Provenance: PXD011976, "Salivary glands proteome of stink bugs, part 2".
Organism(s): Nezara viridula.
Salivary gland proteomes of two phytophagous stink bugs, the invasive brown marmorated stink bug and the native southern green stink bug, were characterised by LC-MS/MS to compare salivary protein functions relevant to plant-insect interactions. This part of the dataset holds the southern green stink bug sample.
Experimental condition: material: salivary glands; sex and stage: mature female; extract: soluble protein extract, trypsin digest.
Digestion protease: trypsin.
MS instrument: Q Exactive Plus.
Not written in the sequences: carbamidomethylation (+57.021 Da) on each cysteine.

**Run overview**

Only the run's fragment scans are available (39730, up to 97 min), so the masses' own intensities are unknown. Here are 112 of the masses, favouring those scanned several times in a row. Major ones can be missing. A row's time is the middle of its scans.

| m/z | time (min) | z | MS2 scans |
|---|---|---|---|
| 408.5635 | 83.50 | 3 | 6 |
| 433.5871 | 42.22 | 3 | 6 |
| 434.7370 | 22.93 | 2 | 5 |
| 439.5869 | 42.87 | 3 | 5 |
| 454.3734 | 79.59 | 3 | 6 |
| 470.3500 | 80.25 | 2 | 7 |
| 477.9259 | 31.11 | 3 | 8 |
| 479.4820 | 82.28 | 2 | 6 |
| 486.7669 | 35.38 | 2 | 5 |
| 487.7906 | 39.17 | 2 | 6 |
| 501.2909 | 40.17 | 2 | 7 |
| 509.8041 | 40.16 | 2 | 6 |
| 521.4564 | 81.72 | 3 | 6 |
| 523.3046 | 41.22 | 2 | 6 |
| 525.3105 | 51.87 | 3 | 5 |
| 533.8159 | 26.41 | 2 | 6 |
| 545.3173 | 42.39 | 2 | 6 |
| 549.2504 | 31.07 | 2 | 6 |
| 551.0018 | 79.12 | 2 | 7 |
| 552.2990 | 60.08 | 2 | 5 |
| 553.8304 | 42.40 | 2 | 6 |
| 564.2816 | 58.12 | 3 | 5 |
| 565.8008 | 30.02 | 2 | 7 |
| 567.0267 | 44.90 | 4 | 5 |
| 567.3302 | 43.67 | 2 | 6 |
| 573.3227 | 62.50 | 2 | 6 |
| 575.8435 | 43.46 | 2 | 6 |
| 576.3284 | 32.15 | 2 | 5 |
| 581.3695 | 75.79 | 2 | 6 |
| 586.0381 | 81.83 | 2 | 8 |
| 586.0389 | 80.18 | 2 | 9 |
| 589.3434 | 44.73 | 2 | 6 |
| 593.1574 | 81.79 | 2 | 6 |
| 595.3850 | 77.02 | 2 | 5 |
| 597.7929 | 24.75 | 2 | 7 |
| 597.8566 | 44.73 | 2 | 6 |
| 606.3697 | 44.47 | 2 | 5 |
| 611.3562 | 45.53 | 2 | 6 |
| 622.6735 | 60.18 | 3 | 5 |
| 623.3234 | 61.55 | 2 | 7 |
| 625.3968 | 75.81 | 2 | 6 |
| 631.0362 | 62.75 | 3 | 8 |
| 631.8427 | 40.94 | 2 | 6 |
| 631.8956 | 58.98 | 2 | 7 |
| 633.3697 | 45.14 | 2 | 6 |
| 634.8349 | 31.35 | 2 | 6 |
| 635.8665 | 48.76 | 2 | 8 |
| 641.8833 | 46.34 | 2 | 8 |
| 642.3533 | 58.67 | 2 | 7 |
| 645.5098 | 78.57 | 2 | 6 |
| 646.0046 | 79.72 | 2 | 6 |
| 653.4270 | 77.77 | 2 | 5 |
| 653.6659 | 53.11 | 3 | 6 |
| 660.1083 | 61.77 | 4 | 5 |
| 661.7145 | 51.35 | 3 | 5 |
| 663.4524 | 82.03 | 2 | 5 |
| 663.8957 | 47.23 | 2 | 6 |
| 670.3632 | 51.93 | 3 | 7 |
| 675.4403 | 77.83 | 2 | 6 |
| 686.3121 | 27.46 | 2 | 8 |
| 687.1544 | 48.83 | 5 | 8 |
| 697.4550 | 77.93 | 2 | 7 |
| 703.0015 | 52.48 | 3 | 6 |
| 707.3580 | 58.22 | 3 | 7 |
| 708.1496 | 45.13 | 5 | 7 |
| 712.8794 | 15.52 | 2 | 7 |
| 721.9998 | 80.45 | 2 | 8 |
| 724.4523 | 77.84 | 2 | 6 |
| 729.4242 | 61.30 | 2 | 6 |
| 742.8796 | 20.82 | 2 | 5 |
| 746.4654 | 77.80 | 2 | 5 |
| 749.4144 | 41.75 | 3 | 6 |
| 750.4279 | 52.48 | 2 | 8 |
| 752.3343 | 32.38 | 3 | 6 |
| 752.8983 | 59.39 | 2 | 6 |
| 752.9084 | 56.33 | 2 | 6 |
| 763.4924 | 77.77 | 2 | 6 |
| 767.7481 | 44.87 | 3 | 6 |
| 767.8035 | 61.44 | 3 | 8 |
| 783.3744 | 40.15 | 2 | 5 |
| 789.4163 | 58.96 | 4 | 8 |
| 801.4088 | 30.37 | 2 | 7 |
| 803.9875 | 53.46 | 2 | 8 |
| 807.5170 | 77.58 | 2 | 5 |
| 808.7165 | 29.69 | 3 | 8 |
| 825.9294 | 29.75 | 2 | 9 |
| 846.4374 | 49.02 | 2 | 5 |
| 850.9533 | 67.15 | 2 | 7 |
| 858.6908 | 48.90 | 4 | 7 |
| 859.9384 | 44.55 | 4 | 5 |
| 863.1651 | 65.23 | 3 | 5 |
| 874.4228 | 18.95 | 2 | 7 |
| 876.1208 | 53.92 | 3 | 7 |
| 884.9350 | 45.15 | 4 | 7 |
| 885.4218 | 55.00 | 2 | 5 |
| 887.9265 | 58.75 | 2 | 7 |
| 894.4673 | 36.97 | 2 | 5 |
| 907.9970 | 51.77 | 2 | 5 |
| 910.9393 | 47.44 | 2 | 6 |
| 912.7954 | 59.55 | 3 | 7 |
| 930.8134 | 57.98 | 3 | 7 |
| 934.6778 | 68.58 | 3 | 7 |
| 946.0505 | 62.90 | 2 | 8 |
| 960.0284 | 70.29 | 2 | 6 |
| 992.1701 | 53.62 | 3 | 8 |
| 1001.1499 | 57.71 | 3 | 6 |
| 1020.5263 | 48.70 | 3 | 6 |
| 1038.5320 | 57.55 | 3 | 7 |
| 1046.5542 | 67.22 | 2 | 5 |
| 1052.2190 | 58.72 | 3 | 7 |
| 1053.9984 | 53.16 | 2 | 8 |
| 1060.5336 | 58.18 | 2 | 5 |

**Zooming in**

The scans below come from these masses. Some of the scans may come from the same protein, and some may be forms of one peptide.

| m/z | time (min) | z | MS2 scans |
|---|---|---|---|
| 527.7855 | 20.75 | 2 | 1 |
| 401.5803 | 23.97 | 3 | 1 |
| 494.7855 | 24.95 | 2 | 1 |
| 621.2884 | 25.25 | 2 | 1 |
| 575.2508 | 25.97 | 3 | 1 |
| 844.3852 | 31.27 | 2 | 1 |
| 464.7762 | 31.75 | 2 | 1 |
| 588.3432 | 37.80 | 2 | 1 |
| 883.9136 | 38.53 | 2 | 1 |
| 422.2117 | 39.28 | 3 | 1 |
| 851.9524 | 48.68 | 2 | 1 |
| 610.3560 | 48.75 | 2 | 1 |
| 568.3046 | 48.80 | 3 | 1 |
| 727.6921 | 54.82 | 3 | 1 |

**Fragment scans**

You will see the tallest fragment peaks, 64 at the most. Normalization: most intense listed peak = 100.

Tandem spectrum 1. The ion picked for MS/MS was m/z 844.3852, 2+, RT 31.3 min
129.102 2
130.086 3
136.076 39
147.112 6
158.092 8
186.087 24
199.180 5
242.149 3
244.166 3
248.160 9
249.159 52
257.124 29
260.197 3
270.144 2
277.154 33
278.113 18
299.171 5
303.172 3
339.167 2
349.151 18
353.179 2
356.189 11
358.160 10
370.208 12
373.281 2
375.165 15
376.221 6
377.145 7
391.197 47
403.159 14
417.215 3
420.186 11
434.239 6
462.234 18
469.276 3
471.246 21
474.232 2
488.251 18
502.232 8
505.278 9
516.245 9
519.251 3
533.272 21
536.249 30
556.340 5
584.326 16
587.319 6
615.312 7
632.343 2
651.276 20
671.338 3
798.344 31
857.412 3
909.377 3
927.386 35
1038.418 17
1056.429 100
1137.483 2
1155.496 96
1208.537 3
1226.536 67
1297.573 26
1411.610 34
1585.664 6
Ions assigned: y1 (147.112), y2 (248.160), y3 (376.221), y4 (536.249), y5 (651.276), y6 (798.344), y7 (927.386), y8 (1056.429), y9 (1155.496), y10 (1226.536), y11 (1297.573), y12 (1411.610), b2 (277.154), b3 (391.197), b4 (462.234), b5 (533.272), b6 (632.343), y1-H2O (129.102), y1-NH3 (130.086), y7-H2O (909.377), y8-H2O (1038.418), y9-H2O (1137.483), b5-NH3 (516.245), b6-NH3 (615.312), a2 (249.159), a4 (434.239), a5 (505.278), int. NA-CO (158.092), int. NA (186.087), int. AAV (242.149), int. NAA (257.124), int. YN (278.113), int. YNA (349.151), int. VEE (358.160), int. YNAA (420.186), Imm-Y (136.076)
Best hit: LYNAAVEEFDCQTK [99%]

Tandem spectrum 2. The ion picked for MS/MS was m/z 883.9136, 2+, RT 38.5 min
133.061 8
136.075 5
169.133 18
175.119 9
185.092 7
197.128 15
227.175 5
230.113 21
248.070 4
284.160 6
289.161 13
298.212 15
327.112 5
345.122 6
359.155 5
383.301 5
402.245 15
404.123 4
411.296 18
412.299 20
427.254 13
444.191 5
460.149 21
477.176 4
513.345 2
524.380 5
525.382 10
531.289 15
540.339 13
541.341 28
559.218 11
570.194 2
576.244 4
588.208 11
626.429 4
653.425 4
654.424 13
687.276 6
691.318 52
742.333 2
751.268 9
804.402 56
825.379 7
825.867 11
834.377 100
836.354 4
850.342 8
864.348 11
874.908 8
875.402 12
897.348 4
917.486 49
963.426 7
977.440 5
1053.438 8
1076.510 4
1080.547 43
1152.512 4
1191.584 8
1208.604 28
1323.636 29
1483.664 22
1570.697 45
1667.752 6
Ions assigned: y1 (175.119), y2 (289.161), y3 (402.245), y4 (531.289), y5 (691.318), y6 (804.402), y7 (917.486), y8 (1080.547), y9 (1208.604), y10 (1323.636), y11 (1483.664), y11++ (742.333), y12 (1570.697), y13 (1667.752), y13++ (834.377), b2 (197.128), b3 (284.160), b4 (444.191), b5 (559.218), b6 (687.276), b7 (850.342), b8 (963.426), b9 (1076.510), y9-NH3 (1191.584), y13-H2O++ (825.379), y13-NH3++ (825.867), a2 (169.133), prec-H2O++ (874.908), prec-NH3++ (875.402), int. PS (185.092), int. LL (227.175), int. SC (248.070), int. PSC-H2O (327.112), int. PSC (345.122), int. CDQ (404.123), int. PSCD (460.149), int. PSCDQ (588.208), int. PSCDQY (751.268), Imm-Y (136.075)
Best hit: VPSCDQYLLCELNR [99%]

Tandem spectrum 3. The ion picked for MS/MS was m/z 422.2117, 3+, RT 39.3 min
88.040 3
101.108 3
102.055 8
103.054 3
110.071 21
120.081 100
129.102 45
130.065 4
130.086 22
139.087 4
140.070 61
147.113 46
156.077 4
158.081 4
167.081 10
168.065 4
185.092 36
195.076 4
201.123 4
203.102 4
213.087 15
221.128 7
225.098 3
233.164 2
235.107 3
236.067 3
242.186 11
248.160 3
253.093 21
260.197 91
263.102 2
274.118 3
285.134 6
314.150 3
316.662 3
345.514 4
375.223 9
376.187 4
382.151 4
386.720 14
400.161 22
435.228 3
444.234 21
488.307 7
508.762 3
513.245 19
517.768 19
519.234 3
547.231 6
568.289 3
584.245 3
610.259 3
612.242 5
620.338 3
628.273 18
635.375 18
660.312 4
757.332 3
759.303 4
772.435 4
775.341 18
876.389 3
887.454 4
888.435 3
Ions assigned: y1 (147.113), y2 (260.197), y3 (375.223), y4 (488.307), y5 (635.375), y6 (772.435), y6++ (386.720), y7 (887.454), y7++ (444.234), y8++ (517.768), y8+++ (345.514), y9++ (568.289), y1-H2O (129.102), y1-NH3 (130.086), y2-H2O (242.186), y7-H2O++ (435.228), y8-H2O++ (508.762), b2-H2O (213.087), b5-H2O (612.242), b6-H2O (759.303), a1 (102.055), a2 (203.102), int. DH-CO (225.098), int. FD-CO (235.107), int. DH (253.093), int. FD (263.102), int. HF (285.134), int. FLD (376.187), int. FDH (400.161), int. DHFL (513.245), int. FDHF (547.231), Imm-D (88.040), Imm-K (101.108), Imm-H (110.071), Imm-F (120.081)
Best hit: ETFDHFLDLK [99%]

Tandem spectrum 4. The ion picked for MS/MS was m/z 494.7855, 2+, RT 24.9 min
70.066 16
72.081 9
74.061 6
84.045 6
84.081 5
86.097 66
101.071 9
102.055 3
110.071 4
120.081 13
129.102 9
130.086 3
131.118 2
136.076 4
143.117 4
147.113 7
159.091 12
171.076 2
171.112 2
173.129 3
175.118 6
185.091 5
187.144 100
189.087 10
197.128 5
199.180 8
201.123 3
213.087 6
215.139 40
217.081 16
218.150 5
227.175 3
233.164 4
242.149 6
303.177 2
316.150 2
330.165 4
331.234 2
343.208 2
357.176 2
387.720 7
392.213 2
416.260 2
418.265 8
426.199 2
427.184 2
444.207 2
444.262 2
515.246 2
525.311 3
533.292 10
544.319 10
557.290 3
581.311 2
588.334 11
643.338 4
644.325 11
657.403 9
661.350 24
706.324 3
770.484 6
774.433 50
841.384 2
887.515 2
Ions assigned: y1 (147.113), y2 (218.150), y3 (331.234), y4 (418.265), y5 (533.292), y6 (661.350), y7 (774.433), y7++ (387.720), y8 (887.515), y8++ (444.262), b2 (215.139), y1-H2O (129.102), y1-NH3 (130.086), y2-NH3 (201.123), y6-H2O (643.338), y6-NH3 (644.325), b2-H2O (197.128), a1 (74.061), a2 (187.144), int. LI-CO (199.180), int. LI (227.175), int. IQ (242.149), int. DSL (316.150), int. IQD (357.176), int. IQDS (444.207), Imm-Q-NH3 (84.045), Imm-K-NH3 (84.081), Imm-L/I (86.097), Imm-Q (101.071)
Best hit: TLIQDSLAK [99%]

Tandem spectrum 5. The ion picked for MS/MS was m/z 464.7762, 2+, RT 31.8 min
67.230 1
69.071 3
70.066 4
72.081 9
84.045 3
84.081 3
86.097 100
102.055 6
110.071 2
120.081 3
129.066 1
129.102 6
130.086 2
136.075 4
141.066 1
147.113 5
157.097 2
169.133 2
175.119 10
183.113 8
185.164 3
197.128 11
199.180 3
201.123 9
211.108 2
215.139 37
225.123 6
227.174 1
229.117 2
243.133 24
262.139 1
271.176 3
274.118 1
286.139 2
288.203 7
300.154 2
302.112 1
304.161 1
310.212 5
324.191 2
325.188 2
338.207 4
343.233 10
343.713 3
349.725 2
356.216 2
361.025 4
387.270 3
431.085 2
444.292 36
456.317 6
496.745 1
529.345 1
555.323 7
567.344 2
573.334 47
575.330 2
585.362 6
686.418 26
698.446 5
Ions assigned: y1 (175.119), y2 (288.203), y3 (387.270), y4 (444.292), y5 (573.334), y6 (686.418), y6++ (343.713), b2 (243.133), b3 (356.216), y2-NH3 (271.176), y5-H2O (555.323), b2-H2O (225.123), b3-H2O (338.207), a1 (102.055), a2 (215.139), int. GV-CO (129.102), int. GV (157.097), int. LI-CO (199.180), int. LI (227.174), int. EGV (286.139), int. IEG (300.154), Imm-V (72.081), Imm-E-H2O (84.045), Imm-L/I (86.097)
Best hit: ELIEGVLR [99%]

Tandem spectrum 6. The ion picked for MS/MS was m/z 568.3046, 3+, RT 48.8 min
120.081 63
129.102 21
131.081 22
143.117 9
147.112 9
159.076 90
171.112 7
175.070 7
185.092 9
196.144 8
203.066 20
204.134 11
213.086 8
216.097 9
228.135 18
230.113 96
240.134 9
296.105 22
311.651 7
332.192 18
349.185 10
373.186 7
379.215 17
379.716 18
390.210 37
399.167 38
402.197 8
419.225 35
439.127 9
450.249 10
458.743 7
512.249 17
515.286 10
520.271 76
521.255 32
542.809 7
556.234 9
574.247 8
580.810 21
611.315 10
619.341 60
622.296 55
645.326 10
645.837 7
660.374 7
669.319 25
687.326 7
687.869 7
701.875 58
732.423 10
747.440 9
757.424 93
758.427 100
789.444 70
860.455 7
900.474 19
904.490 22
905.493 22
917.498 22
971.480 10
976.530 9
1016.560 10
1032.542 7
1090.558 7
Ions assigned: y1 (147.112), y2 (204.134), y4 (332.192), y5 (419.225), y6 (520.271), y7 (619.341), y8 (732.423), y9 (789.444), y10 (917.498), b2 (203.066), b7 (574.247), b8 (687.326), b11 (971.480), y1-H2O (129.102), y5-NH3 (402.197), y10-NH3 (900.474), y10-H2O++ (450.249), b7-H2O (556.234), b8-H2O (669.319), a2 (175.070), int. SGA (216.097), int. GGL (228.135)
Best hit: SDGGLGSIVQGLVTSGAGK [99%]
Another precursor seems to contribute: TGAFPWDLVK, 2+, precursor 567.30. Ions: b2 (159.076), b3 (230.113), y5 (660.374), y6 (757.424), y7 (904.490), y9 (1032.542)

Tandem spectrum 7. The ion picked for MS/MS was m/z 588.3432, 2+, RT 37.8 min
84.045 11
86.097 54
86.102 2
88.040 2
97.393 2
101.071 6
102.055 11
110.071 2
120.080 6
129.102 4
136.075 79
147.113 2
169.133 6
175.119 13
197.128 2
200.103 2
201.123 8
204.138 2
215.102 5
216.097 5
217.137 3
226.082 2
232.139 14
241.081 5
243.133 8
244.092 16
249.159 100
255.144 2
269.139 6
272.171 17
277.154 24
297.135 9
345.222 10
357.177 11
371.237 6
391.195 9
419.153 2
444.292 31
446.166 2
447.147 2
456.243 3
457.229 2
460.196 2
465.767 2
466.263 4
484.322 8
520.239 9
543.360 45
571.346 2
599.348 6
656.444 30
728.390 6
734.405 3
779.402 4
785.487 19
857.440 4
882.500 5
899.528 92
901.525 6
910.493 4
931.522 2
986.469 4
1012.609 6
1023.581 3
Ions assigned: y1 (175.119), y2 (232.139), y3 (345.222), y4 (444.292), y5 (543.360), y6 (656.444), y7 (785.487), y8 (899.528), y9 (1012.609), b2 (277.154), b3 (391.195), b4 (520.239), y8-NH3 (882.500), a2 (249.159), int. NE-CO (216.097), int. NE-H2O (226.082), int. EL (243.133), int. NE (244.092), int. INE (357.177), int. NELV (456.243), Imm-E-H2O (84.045), Imm-L/I (86.097), Imm-E (102.055), Imm-Y (136.075)
Best hit: YINELVVIGR [99%]

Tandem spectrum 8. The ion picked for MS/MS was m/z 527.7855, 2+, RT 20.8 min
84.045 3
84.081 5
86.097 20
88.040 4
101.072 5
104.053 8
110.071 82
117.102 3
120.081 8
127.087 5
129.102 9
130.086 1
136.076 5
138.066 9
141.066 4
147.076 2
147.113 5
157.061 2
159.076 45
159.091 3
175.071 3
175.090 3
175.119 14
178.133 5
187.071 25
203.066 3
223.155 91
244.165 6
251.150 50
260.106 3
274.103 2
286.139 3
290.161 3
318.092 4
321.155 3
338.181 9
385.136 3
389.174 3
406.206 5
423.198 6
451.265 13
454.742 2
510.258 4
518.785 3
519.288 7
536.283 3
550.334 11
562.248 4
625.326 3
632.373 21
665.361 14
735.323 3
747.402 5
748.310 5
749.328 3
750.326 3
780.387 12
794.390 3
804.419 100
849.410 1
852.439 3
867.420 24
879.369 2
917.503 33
Ions assigned: y1 (175.119), y4 (406.206), y5 (519.288), y6 (632.373), y7 (747.402), y8 (804.419), y9 (917.503), b2 (251.150), b4 (423.198), b5 (536.283), y4-NH3 (389.174), b3-H2O (290.161), a2 (223.155), prec-H2O++ (518.785), int. IGD (286.139), Imm-L/I (86.097), Imm-D (88.040), Imm-H (110.071)
Best hit: HIGDLISGSR [99%]

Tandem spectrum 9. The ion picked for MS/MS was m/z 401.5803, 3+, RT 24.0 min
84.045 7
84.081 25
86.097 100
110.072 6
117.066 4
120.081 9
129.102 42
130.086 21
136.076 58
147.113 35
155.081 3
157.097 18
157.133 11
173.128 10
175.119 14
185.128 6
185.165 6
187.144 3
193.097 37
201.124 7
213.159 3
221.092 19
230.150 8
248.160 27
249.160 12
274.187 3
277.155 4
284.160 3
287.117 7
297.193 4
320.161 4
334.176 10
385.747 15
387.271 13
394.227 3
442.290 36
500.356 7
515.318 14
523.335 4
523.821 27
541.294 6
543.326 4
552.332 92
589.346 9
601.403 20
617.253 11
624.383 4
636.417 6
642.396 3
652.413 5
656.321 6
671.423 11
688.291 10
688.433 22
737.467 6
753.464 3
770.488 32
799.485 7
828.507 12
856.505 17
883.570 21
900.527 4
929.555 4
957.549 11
Ions assigned: y1 (147.113), y2 (248.160), y5 (515.318), y6 (671.423), y7 (770.488), y7++ (385.747), y8 (883.570), y8++ (442.290), y9++ (523.821), y10++ (552.332), b2 (157.097), b3 (320.161), y1-NH3 (130.086), y2-H2O (230.150), y4-NH3++ (201.124), y5-H2O++ (249.160), y7-NH3 (753.464), y10-H2O++ (543.326), a2 (129.102), int. PG (155.081), int. LV-CO (185.165), int. GY-CO (193.097), int. LV (213.159), int. GY (221.092), int. YL (277.155), int. GYL (334.176), Imm-K-NH3 (84.081), Imm-L/I (86.097), Imm-Y (136.076)
Best hit: VGYLVRPGITK [99%]

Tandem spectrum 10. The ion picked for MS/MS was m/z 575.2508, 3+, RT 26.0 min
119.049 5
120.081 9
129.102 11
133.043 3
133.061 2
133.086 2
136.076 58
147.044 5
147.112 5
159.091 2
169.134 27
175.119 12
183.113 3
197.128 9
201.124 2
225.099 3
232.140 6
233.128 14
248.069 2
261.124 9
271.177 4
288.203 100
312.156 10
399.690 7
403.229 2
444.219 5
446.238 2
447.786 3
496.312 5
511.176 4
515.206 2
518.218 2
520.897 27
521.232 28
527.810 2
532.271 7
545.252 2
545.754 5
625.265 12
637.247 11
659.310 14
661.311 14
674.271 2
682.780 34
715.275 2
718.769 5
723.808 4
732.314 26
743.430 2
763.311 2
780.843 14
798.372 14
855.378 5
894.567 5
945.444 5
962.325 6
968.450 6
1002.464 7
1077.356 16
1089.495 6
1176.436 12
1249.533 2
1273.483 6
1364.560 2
Ions assigned: y1 (175.119), y2 (288.203), y3 (403.229), y4 (532.271), y5 (661.311), y6 (798.372), y6++ (399.690), y7 (945.444), y8 (1002.464), y9 (1089.495), y9++ (545.252), y10 (1249.533), y10++ (625.265), y11 (1364.560), y11++ (682.780), y12++ (732.314), y13++ (780.843), y13+++ (520.897), b2 (261.124), b12++ (718.769), y2-NH3 (271.177), y11-NH3++ (674.271), y12-NH3++ (723.808), a2 (233.128), int. PV-CO (169.134), int. PV (197.128), int. CS (248.069), int. PVD (312.156), int. HEED (511.176), Imm-F (120.081), Imm-C(cam) (133.043), Imm-Y (136.076), y13+++ isotope (521.232)
Best hit: YPVDCSGFHEEDIR [99%]

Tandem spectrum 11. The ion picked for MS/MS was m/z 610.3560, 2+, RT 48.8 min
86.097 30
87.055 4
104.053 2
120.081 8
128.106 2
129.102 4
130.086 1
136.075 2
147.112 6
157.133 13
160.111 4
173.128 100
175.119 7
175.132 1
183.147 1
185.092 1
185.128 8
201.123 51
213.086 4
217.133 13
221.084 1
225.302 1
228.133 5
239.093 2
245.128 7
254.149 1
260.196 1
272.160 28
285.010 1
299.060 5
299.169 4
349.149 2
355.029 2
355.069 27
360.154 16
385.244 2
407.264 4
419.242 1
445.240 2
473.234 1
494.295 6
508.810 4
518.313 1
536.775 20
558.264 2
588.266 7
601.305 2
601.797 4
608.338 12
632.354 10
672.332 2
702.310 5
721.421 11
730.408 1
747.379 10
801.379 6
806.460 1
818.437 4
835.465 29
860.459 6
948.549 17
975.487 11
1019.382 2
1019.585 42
Ions assigned: y1 (147.112), y2 (260.196), y3 (407.264), y4 (494.295), y5 (608.338), y6 (721.421), y7 (835.465), y8 (948.549), y9 (1019.585), b2 (201.123), b3 (272.160), b4 (385.244), y1-H2O (129.102), y1-NH3 (130.086), y7-NH3 (818.437), b3-H2O (254.149), a2 (173.128), int. IA-CO (157.133), int. IA (185.128), int. LN (228.133), int. ALN (299.169), int. NSF (349.149), Imm-L/I (86.097), Imm-N (87.055), Imm-F (120.081)
Best hit: SIALNINSFLK [99%]

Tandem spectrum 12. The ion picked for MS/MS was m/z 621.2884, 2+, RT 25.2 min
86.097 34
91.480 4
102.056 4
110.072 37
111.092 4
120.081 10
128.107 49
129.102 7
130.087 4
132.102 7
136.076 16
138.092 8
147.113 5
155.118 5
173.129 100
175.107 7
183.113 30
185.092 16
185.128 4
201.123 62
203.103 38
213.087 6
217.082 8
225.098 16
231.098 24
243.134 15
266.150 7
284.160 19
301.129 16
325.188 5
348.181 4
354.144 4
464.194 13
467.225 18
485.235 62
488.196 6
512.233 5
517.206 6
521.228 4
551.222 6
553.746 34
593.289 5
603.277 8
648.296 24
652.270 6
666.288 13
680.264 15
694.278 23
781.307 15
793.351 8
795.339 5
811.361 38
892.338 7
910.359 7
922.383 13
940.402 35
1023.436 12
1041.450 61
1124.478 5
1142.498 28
Ions assigned: y1 (132.102), y4 (485.235), y5 (648.296), y6 (811.361), y7 (940.402), y8 (1041.450), y8++ (521.228), y9 (1142.498), b2 (201.123), y2-H2O (243.134), y4-H2O (467.225), y6-H2O (793.351), y8-H2O (1023.436), y9-H2O (1124.478), b2-H2O (183.113), b3-H2O (284.160), a2 (173.129), int. TT-CO (175.107), int. TT-H2O (185.092), int. TT (203.103), int. TE-H2O (213.087), int. SE (217.082), int. HS (225.098), int. TE (231.098), int. YH (301.129), int. YYH (464.194), int. YHSE (517.206), int. YYHS (551.222), Imm-L/I (86.097), Imm-E (102.056), Imm-H (110.072), Imm-Y (136.076)
Best hit: VTTEYYHSEL [99%]

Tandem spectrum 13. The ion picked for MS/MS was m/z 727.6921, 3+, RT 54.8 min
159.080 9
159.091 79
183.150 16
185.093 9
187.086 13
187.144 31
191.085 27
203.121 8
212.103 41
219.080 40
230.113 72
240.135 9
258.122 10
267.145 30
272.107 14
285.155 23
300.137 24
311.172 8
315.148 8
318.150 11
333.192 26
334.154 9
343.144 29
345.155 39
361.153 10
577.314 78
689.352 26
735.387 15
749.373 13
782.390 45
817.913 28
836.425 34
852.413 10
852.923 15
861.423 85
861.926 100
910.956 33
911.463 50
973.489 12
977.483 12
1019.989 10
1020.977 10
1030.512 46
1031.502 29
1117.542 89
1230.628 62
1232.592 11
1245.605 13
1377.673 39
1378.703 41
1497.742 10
Ions assigned: y2 (333.192), y4 (577.314), y6 (735.387), y7 (836.425), y8 (973.489), y9 (1030.512), y10 (1117.542), y11 (1230.628), y12++ (689.352), y13++ (782.390), y14++ (817.913), y15++ (861.423), y16++ (910.956), y18++ (1019.989), b3 (230.113), b4 (361.153), y15-H2O++ (852.413), y15-NH3++ (852.923), b3-H2O (212.103), b4-H2O (343.144), int. SM-CO (191.085), int. SM (219.080), int. AW (258.122), int. SMV-H2O (300.137), int. SMV (318.150), int. WF (334.154), int. SAW (345.155), Imm-W (159.091), y15++ isotope (861.926), y16++ isotope (911.463)
Best hit: AASMVSAWFLSGHTGTPFWK [99%]

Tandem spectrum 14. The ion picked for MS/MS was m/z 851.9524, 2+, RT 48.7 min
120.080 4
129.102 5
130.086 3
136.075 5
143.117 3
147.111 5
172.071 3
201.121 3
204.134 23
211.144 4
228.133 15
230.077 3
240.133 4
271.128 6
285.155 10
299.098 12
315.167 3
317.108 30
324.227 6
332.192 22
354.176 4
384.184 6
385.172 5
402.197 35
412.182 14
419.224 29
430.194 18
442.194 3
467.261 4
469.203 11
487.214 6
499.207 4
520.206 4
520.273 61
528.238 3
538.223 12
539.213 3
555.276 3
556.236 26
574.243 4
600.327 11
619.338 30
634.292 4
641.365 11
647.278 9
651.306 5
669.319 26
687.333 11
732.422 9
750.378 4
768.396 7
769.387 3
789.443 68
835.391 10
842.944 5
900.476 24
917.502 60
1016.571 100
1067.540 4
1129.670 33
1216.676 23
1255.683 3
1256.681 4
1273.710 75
Same neutral mass as scan 6, in a different charge state and at about the same time. Shared peaks include that scan's y2, y4, y5, y6, y7, y8, y9 and y10.
Ions assigned: y1 (147.111), y2 (204.134), y4 (332.192), y5 (419.224), y6 (520.273), y7 (619.338), y8 (732.422), y9 (789.443), y10 (917.502), y11 (1016.571), y13 (1216.676), y14 (1273.710), b4 (317.108), b5 (430.194), b6 (487.214), b7 (574.243), b8 (687.333), y1-H2O (129.102), y1-NH3 (130.086), y4-NH3 (315.167), y5-NH3 (402.197), y10-NH3 (900.476), y13-NH3++ (600.327), y14-H2O (1255.683), y14-NH3 (1256.681), b4-H2O (299.098), b5-H2O (412.182), b6-H2O (469.203), b7-H2O (556.236), b8-H2O (669.319), b9-H2O (768.396), b12-NH3 (1067.540), prec-H2O++ (842.944), int. SI (201.121), int. VQ (228.133), int. DGG (230.077), int. VQG (285.155)
Best hit: SDGGLGSIVQGLVTSGAGK [99%]

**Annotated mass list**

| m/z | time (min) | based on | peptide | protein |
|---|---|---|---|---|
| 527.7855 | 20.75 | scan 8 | HIGDLISGSR | Neuropeptide (A0A9P0MRU4) |
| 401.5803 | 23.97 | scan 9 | VGYLVRPGITK | Neuropeptide (A0A9P0MRU4) |
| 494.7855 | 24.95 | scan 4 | TLIQDSLAK | Neuropeptide (A0A9P0MRU4) |
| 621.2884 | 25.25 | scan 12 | VTTEYYHSEL | Neuropeptide (A0A9P0MRU4) |
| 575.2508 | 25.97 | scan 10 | YPVDCSGFHEEDIR | Neuropeptide (A0A9P0MRU4) |
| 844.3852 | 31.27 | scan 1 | LYNAAVEEFDCQTK | Neuropeptide (A0A9P0MRU4) |
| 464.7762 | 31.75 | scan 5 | ELIEGVLR | Neuropeptide (A0A9P0MRU4) |
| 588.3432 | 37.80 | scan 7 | YINELVVIGR | Neuropeptide (A0A9P0MRU4) |
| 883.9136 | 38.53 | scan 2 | VPSCDQYLLCELNR | Neuropeptide (A0A9P0MRU4) |
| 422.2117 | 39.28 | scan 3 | ETFDHFLDLK | Neuropeptide (A0A9P0MRU4) |
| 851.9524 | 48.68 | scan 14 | SDGGLGSIVQGLVTSGAGK | Neuropeptide (A0A9P0MRU4) |
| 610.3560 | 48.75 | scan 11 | SIALNINSFLK | Neuropeptide (A0A9P0MRU4) |
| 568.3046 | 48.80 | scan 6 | SDGGLGSIVQGLVTSGAGK | Neuropeptide (A0A9P0MRU4) |
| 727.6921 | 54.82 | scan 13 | AASMVSAWFLSGHTGTPFWK | Neuropeptide (A0A9P0MRU4) |

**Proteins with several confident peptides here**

- Scans 1, 2, 3, 4, 5, 6, 7, 8, 9, 10, 11, 12, 13 and 14: 13 peptides of Neuropeptide (NEZAVI_LOCUS13199, A0A9P0MRU4). These scans cover residues 29-66, 172-181, 229-239, 287-296, 317-324, 335-348 and 353-421 of its 421 residues.